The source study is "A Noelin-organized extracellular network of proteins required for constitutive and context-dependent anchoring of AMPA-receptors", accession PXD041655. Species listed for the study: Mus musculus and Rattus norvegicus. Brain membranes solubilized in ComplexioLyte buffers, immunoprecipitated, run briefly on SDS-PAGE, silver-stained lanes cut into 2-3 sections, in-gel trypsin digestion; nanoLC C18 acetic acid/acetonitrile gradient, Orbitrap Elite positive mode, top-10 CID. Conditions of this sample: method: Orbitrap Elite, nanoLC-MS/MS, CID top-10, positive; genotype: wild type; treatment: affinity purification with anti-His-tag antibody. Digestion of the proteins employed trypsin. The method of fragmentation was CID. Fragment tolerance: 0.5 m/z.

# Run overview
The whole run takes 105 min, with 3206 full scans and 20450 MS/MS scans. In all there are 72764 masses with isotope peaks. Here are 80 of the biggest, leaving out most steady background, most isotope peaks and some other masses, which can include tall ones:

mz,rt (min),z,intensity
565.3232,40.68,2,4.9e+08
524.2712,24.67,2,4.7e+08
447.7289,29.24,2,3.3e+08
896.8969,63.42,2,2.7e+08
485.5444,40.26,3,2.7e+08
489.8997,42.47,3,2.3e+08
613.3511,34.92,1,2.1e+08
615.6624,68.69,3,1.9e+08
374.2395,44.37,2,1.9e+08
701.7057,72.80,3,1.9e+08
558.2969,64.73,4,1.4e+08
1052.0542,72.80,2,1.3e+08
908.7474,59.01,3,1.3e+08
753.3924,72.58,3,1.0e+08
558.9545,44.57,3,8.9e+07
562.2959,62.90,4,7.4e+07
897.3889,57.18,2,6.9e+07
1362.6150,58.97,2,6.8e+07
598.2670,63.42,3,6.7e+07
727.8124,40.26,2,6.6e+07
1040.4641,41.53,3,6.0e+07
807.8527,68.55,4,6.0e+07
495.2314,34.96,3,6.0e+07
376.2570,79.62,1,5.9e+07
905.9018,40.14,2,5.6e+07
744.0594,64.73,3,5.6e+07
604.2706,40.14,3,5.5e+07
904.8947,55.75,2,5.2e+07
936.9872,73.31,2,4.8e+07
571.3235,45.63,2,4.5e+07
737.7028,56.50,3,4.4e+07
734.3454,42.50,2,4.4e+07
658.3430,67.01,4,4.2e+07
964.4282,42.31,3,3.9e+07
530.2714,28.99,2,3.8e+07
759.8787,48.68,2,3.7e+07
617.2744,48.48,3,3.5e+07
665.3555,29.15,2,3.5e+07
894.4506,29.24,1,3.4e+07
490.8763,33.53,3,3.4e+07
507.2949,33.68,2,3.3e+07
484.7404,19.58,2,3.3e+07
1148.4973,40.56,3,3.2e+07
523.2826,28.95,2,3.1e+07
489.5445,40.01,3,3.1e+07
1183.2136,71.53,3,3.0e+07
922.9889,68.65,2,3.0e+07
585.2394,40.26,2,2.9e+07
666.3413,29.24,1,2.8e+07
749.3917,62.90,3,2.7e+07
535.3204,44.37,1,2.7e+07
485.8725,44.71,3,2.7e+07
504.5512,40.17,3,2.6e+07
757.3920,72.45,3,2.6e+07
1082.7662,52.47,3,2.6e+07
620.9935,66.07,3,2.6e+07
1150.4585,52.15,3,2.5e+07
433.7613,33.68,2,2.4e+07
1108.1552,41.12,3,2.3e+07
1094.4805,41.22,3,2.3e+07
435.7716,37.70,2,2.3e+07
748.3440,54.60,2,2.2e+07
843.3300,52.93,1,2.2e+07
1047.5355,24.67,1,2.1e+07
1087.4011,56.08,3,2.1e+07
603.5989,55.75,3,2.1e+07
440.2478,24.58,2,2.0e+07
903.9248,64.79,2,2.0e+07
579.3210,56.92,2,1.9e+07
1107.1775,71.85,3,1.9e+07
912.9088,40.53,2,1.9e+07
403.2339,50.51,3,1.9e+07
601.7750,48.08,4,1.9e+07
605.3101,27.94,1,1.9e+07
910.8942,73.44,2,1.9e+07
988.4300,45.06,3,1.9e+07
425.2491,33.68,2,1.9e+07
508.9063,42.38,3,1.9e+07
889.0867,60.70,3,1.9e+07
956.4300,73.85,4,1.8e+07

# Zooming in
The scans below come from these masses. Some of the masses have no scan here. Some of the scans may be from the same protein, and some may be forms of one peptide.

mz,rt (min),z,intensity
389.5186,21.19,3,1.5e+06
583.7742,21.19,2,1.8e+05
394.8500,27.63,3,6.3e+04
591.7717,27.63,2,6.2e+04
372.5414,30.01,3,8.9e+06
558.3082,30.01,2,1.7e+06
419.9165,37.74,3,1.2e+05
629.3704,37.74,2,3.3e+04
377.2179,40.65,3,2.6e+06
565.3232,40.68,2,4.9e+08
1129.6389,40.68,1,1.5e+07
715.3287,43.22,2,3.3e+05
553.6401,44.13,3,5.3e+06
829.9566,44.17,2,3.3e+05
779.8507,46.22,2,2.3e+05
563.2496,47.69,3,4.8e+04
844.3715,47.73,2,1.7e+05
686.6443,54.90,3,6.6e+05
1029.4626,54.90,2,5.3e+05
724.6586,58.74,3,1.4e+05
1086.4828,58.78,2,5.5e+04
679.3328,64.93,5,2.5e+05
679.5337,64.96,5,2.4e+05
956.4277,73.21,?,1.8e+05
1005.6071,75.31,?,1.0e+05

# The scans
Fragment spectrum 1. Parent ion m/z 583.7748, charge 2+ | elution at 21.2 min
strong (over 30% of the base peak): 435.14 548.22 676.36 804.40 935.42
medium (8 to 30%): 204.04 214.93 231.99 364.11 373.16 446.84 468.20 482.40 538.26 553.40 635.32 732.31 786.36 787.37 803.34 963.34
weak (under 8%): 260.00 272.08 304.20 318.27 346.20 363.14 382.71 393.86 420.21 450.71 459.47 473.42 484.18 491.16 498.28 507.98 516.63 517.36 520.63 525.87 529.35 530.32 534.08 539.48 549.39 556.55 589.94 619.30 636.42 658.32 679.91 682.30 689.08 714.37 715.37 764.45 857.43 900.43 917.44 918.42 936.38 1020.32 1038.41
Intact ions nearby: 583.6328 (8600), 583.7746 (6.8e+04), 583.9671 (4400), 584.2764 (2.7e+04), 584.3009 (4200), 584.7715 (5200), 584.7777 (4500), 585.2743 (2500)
Marked peaks:
mz,ion
364.11,y3
435.14,y4
548.22,y5
676.36,y6
804.40,y7
935.42,y8
468.20,y8^2
231.99,b2
363.14,b3
491.16,b4
619.30,b5
732.31,b6
803.34,b7
963.34,b8
482.40,b8^2
1020.32,b9
346.20,y3-H2O
658.32,y6-H2O
787.37,y7-NH3
917.44,y8-H2O
918.42,y8-NH3
714.37,b6-H2O
786.36,b7-NH3
204.04,y2 or a2
549.39,y5 M+1
936.38,y8 M+1
Possible identities:
1. AC(+57.02)MQKLAC(+57.02)GK (0.99)
From: Noelin (Olfm1, O88998)

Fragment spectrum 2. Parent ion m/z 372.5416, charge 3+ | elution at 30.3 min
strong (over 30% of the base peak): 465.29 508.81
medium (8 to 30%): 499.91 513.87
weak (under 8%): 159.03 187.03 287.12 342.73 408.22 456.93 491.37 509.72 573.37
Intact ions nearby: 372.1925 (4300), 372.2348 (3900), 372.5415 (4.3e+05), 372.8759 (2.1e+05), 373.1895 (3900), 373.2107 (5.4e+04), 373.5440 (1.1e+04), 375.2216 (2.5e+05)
Marked peaks:
mz,ion
573.37,y4
287.12,y4^2
408.22,y6^2
465.29,y7^2
508.81,y8^2
187.03,b2
499.91,y8-H2O^2
159.03,a2
Possible identities:
1. VSNLEERLR (0.99)
From: Noelin (Olfm1, O88998)

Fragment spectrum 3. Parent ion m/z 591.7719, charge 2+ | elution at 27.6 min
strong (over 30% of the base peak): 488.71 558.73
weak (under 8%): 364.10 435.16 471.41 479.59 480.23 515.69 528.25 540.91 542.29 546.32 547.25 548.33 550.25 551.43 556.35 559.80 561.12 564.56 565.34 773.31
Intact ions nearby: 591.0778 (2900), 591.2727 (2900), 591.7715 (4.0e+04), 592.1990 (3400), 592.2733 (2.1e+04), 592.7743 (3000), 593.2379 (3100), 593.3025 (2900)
Marked peaks: -
Possible identities:
1. AC(+57.02)M(+15.99)QKLAC(+57.02)GK (0.90)
From: Noelin (Olfm1, O88998)

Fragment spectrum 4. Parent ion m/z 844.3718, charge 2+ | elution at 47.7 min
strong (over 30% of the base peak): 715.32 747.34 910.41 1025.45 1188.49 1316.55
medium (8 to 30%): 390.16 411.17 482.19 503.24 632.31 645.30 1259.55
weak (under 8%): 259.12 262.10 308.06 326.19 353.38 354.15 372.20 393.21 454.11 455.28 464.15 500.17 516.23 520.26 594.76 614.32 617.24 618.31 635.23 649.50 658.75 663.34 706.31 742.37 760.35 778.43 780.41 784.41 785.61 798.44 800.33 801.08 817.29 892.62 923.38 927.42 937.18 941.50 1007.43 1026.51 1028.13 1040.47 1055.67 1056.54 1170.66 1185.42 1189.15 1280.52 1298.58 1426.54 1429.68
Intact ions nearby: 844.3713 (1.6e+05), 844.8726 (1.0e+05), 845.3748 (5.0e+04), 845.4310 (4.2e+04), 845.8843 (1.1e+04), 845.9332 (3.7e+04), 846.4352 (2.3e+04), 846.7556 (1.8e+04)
Marked peaks:
mz,ion
262.10,y2
390.16,y3
503.24,y4
632.31,y5
747.34,y6
910.41,y7
1025.45,y8
1188.49,y9
594.76,y9^2
1259.55,y10
1316.55,y11
658.75,y11^2
1429.68,y12
715.32,y12^2
259.12,b2
500.17,b5
663.34,b6
778.43,b7
941.50,b8
1185.42,b10
1426.54,b12
614.32,y5-H2O
1007.43,y8-H2O
354.15,b3-H2O
411.17,b4-H2O
482.19,b5-H2O
645.30,b6-H2O
760.35,b7-H2O
923.38,b8-H2O
1280.52,b11-H2O
635.23,a6
1026.51,y8 M+1
Possible identities:
1. EEIGAYDYDELQSR (0.99)
From: Noelin (Olfm1, O88998)

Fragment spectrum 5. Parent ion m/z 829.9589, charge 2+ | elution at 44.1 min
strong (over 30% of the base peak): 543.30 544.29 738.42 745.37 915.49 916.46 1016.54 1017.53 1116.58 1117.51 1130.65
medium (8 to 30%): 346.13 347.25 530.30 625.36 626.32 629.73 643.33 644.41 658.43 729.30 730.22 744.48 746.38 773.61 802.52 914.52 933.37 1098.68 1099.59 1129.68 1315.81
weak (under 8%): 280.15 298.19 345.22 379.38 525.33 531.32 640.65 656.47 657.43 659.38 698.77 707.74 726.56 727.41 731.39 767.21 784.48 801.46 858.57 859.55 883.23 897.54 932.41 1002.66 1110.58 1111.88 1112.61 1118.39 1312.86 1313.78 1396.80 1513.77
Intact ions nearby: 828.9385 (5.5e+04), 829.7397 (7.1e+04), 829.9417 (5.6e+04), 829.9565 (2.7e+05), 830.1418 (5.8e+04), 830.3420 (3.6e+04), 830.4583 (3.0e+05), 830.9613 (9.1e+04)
Marked peaks:
mz,ion
347.25,y3
543.30,y5
658.43,y6
745.37,y7
858.57,y8
915.49,y9
1016.54,y10
1129.68,y11
629.73,y12^2
773.61,y15^2
345.22,b3
530.30,b5
643.33,b6
744.48,b7
801.46,b8
914.52,b9
1116.58,b11
1312.86,b13
525.33,y5-H2O
1112.61,y11-NH3
625.36,b6-H2O
784.48,b8-NH3
1098.68,b11-H2O
1099.59,b11-NH3
1396.80,b14-NH3
531.32,b5 M+1
544.29,y5 M+1
659.38,y6 M+1
746.38,y7 M+1
Possible identities:
1. LAC(+57.02)GKLTGISDPVTVK (0.99)
From: Noelin (Olfm1, O88998)

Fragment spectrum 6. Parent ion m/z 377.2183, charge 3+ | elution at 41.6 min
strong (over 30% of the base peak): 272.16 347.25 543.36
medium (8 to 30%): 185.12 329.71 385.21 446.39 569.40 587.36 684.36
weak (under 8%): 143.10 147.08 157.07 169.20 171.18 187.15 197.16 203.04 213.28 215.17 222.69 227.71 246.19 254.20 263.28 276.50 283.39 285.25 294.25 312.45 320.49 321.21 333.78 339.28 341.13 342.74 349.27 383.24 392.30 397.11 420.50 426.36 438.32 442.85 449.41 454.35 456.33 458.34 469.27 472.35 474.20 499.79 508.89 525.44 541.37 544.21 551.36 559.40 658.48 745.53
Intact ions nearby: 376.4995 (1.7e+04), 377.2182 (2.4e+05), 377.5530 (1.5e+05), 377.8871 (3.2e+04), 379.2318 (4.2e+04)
Relative to scan 5, the neutral mass is about 529.27 Da lighter. Shared peaks include scan 5's y3, y5, y6 and y7. Moved by the same mass, divided by the ion's charge: that scan's b7 to 215.17 (b2 here), b9 to 385.21 (b4 here), b11 to 587.36 (b6 here), y15^2 to 508.89 (y10^2 here).
Marked peaks:
mz,ion
246.19,y2
347.25,y3
446.39,y4
543.36,y5
658.48,y6
329.71,y6^2
745.53,y7
458.34,y9^2
508.89,y10^2
215.17,b2
385.21,b4
472.35,b5
587.36,b6
684.36,b7
342.74,b7^2
499.79,y10-H2O^2
254.20,b3-H2O
454.35,b5-H2O
569.40,b6-H2O
285.25,b6-H2O^2
333.78,b7-H2O^2
187.15,a2
272.16,b3 or y5^2
544.21,y5 M+1
Possible identities:
1. LTGISDPVTVK (0.99)
From: Noelin (Olfm1, O88998)

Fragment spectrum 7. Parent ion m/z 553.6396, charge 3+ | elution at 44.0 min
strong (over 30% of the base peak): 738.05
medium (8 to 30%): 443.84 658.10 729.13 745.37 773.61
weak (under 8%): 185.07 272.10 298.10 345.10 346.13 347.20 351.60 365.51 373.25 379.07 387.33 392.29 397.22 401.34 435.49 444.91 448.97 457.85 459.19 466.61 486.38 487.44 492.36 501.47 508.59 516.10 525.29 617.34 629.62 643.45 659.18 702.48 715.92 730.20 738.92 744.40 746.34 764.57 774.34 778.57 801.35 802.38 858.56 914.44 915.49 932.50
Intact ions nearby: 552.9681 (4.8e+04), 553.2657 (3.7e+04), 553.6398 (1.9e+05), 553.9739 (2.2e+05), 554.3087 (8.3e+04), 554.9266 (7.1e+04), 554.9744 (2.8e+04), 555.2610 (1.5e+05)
The same neutral mass as scan 5, at another charge and at about the same time. Shared peaks include scan 5's b3, b7, b8, b9, y7, y9 and y15^2.
Marked peaks:
mz,ion
272.10,y5^2
745.37,y7
915.49,y9
658.10,y13^2
738.05,y14^2
773.61,y15^2
185.07,b2
345.10,b3
744.40,b7
801.35,b8
914.44,b9
457.85,b9^2
729.13,y14-H2O^2
746.34,y7 M+1
802.38,b8 M+1
Possible identities:
1. LAC(+57.02)GKLTGISDPVTVK (0.99)
From: Noelin (Olfm1, O88998)

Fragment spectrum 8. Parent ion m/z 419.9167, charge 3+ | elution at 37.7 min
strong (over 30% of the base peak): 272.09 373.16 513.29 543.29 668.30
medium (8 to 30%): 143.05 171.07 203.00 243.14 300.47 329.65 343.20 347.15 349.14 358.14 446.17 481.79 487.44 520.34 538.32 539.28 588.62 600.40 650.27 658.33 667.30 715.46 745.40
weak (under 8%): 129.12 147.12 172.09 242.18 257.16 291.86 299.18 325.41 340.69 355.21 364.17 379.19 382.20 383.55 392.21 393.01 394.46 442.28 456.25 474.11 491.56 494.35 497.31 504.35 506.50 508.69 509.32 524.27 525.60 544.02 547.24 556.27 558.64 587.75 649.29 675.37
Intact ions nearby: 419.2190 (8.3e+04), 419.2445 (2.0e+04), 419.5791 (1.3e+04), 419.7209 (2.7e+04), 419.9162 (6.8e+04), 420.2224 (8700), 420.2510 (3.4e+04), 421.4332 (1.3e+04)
Against scan 6, this peptide measures about 128.10 Da heavier. Shared peaks include scan 6's y3, y4, y5, y6, y6^2 and y7. Moved by the same mass: scan 6's b2 to 343.20 (b3 here), b4 to 513.29 (b5 here), b5 to 600.40 (b6 here), b6 to 715.46 (b7 here).
Marked peaks:
mz,ion
147.12,y1
347.15,y3
446.17,y4
543.29,y5
272.09,y5^2
658.33,y6
329.65,y6^2
745.40,y7
373.16,y7^2
242.18,b2
343.20,b3
513.29,b5
257.16,b5^2
600.40,b6
715.46,b7
358.14,b7^2
456.25,b9^2
382.20,b4-H2O
349.14,b7-H2O^2
Possible identities:
1. KLTGISDPVTVK (0.99)
From: Noelin (Olfm1, O88998)

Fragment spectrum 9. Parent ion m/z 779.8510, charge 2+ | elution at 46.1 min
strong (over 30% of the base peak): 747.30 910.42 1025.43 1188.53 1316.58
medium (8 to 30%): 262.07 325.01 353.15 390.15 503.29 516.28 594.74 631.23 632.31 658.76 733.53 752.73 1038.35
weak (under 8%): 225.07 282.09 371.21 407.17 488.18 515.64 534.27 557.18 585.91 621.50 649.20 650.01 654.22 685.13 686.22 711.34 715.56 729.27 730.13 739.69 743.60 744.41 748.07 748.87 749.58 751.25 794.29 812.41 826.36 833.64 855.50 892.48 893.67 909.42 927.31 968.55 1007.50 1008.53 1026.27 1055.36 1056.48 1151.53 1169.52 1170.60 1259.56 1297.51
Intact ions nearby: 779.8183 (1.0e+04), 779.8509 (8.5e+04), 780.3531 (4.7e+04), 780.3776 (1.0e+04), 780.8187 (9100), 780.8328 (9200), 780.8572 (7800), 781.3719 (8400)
Against scan 4, this peptide measures about 129.04 Da lighter. Recurring here: scan 4's y6, y7, y8, y9, y9^2, y10, y11 and y11^2. Moved by the same mass: that scan's b5 to 371.21 (b4 here), b6 to 534.27 (b5 here), b7 to 649.20 (b6 here), b8 to 812.41 (b7 here), b12 to 1297.51 (b11 here).
Marked peaks:
mz,ion
262.07,y2
390.15,y3
503.29,y4
632.31,y5
747.30,y6
910.42,y7
1025.43,y8
1188.53,y9
594.74,y9^2
1259.56,y10
1316.58,y11
658.76,y11^2
371.21,b4
534.27,b5
649.20,b6
812.41,b7
927.31,b8
1169.52,b10
1297.51,b11
729.27,y6-H2O
892.48,y7-H2O
1007.50,y8-H2O
225.07,b2-H2O
282.09,b3-H2O
353.15,b4-H2O
516.28,b5-H2O
631.23,b6-H2O
794.29,b7-H2O
909.42,b8-H2O
1038.35,b9-H2O
1151.53,b10-H2O
650.01,b6 M+1
1008.53,y8-H2O M+1
1026.27,y8 M+1
1170.60,b10 M+1
Possible identities:
1. EIGAYDYDELQSR (0.99)
From: Noelin (Olfm1, O88998)

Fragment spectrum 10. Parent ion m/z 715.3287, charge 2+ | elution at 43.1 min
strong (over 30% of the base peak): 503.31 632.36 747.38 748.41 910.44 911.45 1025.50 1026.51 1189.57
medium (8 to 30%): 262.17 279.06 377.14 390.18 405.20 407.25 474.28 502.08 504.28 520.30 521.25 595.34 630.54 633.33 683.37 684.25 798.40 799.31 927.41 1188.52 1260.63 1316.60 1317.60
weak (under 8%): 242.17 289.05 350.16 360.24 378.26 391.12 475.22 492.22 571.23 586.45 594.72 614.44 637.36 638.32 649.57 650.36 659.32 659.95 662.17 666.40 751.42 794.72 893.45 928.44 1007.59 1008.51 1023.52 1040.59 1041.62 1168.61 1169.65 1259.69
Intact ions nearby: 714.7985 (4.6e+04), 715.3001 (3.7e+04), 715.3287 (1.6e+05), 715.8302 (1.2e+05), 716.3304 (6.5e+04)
Compared with scan 9, the neutral mass is about 129.04 Da lighter. The peaks in common include scan 9's y5, y6, y7, y8, y9, y9^2, y10 and y11. Shifted by that mass: scan 9's b4 to 242.17 (b3 here), b5 to 405.20 (b4 here), b6 to 520.30 (b5 here), b7 to 683.37 (b6 here), b8 to 798.40 (b7 here).
Marked peaks:
mz,ion
262.17,y2
390.18,y3
503.31,y4
632.36,y5
747.38,y6
910.44,y7
1025.50,y8
1188.52,y9
594.72,y9^2
1259.69,y10
630.54,y10^2
1316.60,y11
242.17,b3
405.20,b4
520.30,b5
683.37,b6
798.40,b7
927.41,b8
1040.59,b9
1168.61,b10
614.44,y5-H2O
893.45,y7-NH3
1007.59,y8-H2O
377.14,a4
492.22,a5
391.12,y3 M+1
521.25,b5 M+1
928.44,b8 M+1
Possible identities:
1. IGAYDYDELQSR (0.99)
From: Noelin (Olfm1, O88998)

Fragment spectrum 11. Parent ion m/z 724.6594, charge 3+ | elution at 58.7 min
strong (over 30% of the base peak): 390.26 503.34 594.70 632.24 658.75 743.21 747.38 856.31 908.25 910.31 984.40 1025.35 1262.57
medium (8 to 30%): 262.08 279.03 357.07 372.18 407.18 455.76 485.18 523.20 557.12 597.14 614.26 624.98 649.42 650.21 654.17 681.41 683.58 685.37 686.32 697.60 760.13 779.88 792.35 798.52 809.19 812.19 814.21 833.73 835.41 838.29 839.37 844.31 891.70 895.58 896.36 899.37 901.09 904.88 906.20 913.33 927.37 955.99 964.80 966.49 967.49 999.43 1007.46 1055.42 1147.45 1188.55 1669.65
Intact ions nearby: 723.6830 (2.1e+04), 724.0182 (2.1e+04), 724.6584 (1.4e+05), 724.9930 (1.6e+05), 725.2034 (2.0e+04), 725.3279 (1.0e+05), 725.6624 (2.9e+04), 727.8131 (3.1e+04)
Relative to scan 4, this peptide measures about 484.23 Da heavier. Recurring here: that scan's y4, y5, y6, y7, y8, y9, y9^2 and y11^2. Moved by the same mass: that scan's b2 to 743.21 (b6 here), b5 to 984.40 (b9 here), b6 to 1147.45 (b10 here), b7 to 1262.57 (b11 here), b10 to 1669.65 (b14 here).
Marked peaks:
mz,ion
262.08,y2
390.26,y3
503.34,y4
632.24,y5
747.38,y6
910.31,y7
455.76,y7^2
1025.35,y8
1188.55,y9
594.70,y9^2
658.75,y11^2
779.88,y13^2
844.31,y14^2
908.25,y15^2
964.80,y16^2
357.07,b3
485.18,b4
743.21,b6
856.31,b7
913.33,b8
984.40,b9
1147.45,b10
1262.57,b11
1669.65,b14
891.70,b15^2
999.43,b17^2
1007.46,y8-H2O
899.37,y15-H2O^2
597.14,b5-NH3
838.29,b7-H2O
372.18,y3-H2O or b6^2
614.26,b5 or y5-H2O
835.41,b14^2 or y14-H2O^2
955.99,b16^2 or y16-H2O^2
839.37,b7-H2O M+1
Possible identities:
1. NELQEEIGAYDYDELQSR (0.99)
From: Noelin (Olfm1, O88998)

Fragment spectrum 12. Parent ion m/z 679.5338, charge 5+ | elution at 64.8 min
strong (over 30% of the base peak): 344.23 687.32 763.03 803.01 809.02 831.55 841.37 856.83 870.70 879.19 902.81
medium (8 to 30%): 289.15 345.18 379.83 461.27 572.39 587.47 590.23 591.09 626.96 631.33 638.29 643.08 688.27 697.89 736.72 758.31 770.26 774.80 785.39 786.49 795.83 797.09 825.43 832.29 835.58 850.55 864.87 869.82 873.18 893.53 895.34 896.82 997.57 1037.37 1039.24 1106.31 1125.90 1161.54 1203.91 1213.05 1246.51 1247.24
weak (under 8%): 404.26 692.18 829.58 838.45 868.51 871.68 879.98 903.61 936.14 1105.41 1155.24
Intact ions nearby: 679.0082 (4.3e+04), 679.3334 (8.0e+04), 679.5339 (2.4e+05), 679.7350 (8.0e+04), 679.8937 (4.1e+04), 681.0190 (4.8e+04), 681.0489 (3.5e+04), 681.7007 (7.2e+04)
Marked peaks:
mz,ion
289.15,y2
404.26,y3
461.27,y4
590.23,y5
687.32,y6
344.23,y6^2
758.31,y7
379.83,y7^2
870.70,y24^3
936.14,y26^3
587.47,b6
631.33,b19^3
1039.24,b20^2
1155.24,b22^2
1213.05,b23^2
809.02,b23^3
841.37,b24^3
879.19,b25^3
893.53,b18-H2O^2
902.81,b18^2 or b26^3
688.27,y6 M+1
Possible identities:
1. LTGISDPVTVKTSGSRFGSWMTDPLAPEGDNR as its M+2 isotope (0.99)
From: Noelin (Olfm1, O88998)

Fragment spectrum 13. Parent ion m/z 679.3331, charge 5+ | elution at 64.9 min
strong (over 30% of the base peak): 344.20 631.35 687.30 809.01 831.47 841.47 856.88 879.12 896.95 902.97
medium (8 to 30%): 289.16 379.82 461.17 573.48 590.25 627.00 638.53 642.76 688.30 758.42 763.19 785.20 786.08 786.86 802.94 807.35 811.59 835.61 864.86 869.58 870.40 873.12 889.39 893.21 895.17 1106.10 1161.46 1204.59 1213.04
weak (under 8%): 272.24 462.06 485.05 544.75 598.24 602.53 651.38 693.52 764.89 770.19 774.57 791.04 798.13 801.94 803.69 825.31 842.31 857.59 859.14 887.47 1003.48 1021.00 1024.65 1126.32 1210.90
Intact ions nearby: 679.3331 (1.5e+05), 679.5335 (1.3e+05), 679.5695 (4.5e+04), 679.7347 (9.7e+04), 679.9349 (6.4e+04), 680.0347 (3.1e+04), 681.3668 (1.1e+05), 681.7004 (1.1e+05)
Marked peaks:
mz,ion
289.16,y2
461.17,y4
590.25,y5
687.30,y6
344.20,y6^2
758.42,y7
379.82,y7^2
896.95,y16^2
272.24,b3
902.97,b18^2
631.35,b19^3
1213.04,b23^2
809.01,b23^3
841.47,b24^3
879.12,b25^3
688.30,y6 M+1
Possible identities:
1. LTGISDPVTVKTSGSRFGSWMTDPLAPEGDNR as its M+1 isotope (0.99)
From: Noelin (Olfm1, O88998)

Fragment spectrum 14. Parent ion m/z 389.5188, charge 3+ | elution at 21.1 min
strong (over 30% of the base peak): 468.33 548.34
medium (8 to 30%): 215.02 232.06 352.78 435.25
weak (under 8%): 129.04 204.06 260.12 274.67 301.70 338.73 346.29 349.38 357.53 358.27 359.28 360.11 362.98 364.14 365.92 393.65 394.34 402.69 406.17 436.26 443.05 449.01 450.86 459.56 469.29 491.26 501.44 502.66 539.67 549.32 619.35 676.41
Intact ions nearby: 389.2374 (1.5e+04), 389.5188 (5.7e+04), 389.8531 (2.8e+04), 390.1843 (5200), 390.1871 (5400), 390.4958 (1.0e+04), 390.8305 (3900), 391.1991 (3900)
The same neutral mass as scan 1, at another charge and at about the same time. The peaks in common include that scan's b2, b3, y3, y4, y6 and y8^2.
Marked peaks:
mz,ion
364.14,y3
435.25,y4
274.67,y5^2
676.41,y6
338.73,y6^2
468.33,y8^2
232.06,b2
362.98,b3
129.04,y1-H2O
215.02,b2-NH3
548.34,y5 or y9^2
436.26,y4 M+1
Possible identities:
1. AC(+57.02)MQKLAC(+57.02)GK (0.99)
From: Noelin (Olfm1, O88998)

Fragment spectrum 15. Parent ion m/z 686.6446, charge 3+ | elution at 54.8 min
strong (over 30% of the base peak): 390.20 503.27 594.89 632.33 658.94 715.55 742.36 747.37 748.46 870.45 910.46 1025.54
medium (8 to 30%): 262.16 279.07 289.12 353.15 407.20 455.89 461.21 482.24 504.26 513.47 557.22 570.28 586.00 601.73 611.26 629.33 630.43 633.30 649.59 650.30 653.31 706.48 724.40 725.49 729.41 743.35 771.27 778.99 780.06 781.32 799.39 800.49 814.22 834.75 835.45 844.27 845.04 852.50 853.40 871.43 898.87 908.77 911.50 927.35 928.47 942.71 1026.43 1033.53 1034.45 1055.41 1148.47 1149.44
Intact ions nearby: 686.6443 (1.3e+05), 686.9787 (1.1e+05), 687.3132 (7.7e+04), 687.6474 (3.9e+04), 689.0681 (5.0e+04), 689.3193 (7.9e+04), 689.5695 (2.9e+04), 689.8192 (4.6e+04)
Against scan 11, this peptide measures about 114.04 Da lighter. Shared peaks include that scan's y5, y6, y7, y7^2, y8, y9^2, y11^2 and y13^2. Moved by the same mass: scan 11's b6 to 629.33 (b5 here), b7 to 742.36 (b6 here), b8 to 799.39 (b7 here), b9 to 870.45 (b8 here), b10 to 1033.53 (b9 here).
Marked peaks:
mz,ion
262.16,y2
390.20,y3
503.27,y4
632.33,y5
747.37,y6
910.46,y7
455.89,y7^2
1025.54,y8
513.47,y8^2
594.89,y9^2
658.94,y11^2
715.55,y12^2
780.06,y13^2
629.33,b5
742.36,b6
799.39,b7
870.45,b8
1033.53,b9
1148.47,b10
898.87,b15^2
942.71,b16^2
353.15,b3-H2O
482.24,b4-H2O
611.26,b5-H2O
724.40,b6-H2O
504.26,y4 M+1
633.30,y5 M+1
725.49,b6-H2O M+1
743.35,b6 M+1
748.46,y6 M+1
800.49,b7 M+1
871.43,b8 M+1
911.50,y7 M+1
1026.43,y8 M+1
1034.45,b9 M+1
1149.44,b10 M+1
Possible identities:
1. ELQEEIGAYDYDELQSR (0.99)
From: Noelin (Olfm1, O88998)

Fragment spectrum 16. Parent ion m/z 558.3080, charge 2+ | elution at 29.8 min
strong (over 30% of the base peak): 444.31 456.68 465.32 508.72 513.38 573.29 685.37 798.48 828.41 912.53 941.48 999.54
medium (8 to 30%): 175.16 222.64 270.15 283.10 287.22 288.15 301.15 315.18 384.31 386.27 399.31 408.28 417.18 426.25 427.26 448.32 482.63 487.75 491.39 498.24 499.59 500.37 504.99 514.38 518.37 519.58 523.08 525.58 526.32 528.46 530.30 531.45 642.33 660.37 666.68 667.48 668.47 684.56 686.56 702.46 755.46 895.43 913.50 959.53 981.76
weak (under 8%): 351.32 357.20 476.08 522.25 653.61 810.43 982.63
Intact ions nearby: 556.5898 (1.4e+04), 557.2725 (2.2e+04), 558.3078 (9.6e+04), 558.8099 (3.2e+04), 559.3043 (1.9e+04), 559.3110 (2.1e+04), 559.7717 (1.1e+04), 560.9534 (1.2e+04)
The same neutral mass as scan 2, at another charge and at about the same time. Shared peaks include that scan's y4, y4^2, y6^2, y7^2 and y8^2.
Marked peaks:
mz,ion
175.16,y1
288.15,y2
444.31,y3
573.29,y4
287.22,y4^2
702.46,y5
408.28,y6^2
465.32,y7^2
508.72,y8^2
301.15,b3
828.41,b7
941.48,b8
270.15,y2-H2O
426.25,y3-H2O
427.26,y3-NH3
685.37,y5-NH3
798.48,y6-NH3
999.54,y8-NH3
283.10,b3-H2O
526.32,b5-NH3
810.43,b7-H2O
386.27,a4
686.56,y5-NH3 M+1
Possible identities:
1. VSNLEERLR (0.99)
From: Noelin (Olfm1, O88998)

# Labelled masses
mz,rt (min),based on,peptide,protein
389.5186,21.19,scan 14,AC(+57.02)MQKLAC(+57.02)GK,Olfm1
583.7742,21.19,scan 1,AC(+57.02)MQKLAC(+57.02)GK,Olfm1
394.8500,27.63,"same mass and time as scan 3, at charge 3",AC(+57.02)M(+15.99)QKLAC(+57.02)GK,Olfm1
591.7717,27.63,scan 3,AC(+57.02)M(+15.99)QKLAC(+57.02)GK,Olfm1
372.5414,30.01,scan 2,VSNLEERLR,Olfm1
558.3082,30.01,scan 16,VSNLEERLR,Olfm1
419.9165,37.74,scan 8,KLTGISDPVTVK,Olfm1
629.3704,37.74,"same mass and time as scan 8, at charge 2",KLTGISDPVTVK,Olfm1
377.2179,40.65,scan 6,LTGISDPVTVK,Olfm1
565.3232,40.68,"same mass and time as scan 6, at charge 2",LTGISDPVTVK,Olfm1
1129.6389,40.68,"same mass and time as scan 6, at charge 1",LTGISDPVTVK,Olfm1
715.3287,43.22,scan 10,IGAYDYDELQSR,Olfm1
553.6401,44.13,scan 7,LAC(+57.02)GKLTGISDPVTVK,Olfm1
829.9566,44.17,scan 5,LAC(+57.02)GKLTGISDPVTVK,Olfm1
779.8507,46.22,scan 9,EIGAYDYDELQSR,Olfm1
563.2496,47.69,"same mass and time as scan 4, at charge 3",EEIGAYDYDELQSR,Olfm1
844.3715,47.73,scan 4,EEIGAYDYDELQSR,Olfm1
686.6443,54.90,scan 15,ELQEEIGAYDYDELQSR,Olfm1
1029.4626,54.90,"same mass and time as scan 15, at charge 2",ELQEEIGAYDYDELQSR,Olfm1
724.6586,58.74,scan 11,NELQEEIGAYDYDELQSR,Olfm1
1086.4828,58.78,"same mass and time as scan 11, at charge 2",NELQEEIGAYDYDELQSR,Olfm1
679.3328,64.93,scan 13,LTGISDPVTVKTSGSRFGSWMTDPLAPEGDNR as its M+1 isotope,Olfm1
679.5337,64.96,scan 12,LTGISDPVTVKTSGSRFGSWMTDPLAPEGDNR as its M+2 isotope,Olfm1
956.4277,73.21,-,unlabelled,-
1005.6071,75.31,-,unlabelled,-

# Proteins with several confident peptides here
- Scans 1, 2, 3, 4, 5, 6, 7, 8, 9, 10, 11, 12, 13, 14, 15 and 16: 11 peptides of Noelin (Olfm1, O88998). These scans cover residues 193-261 of its 485 residues.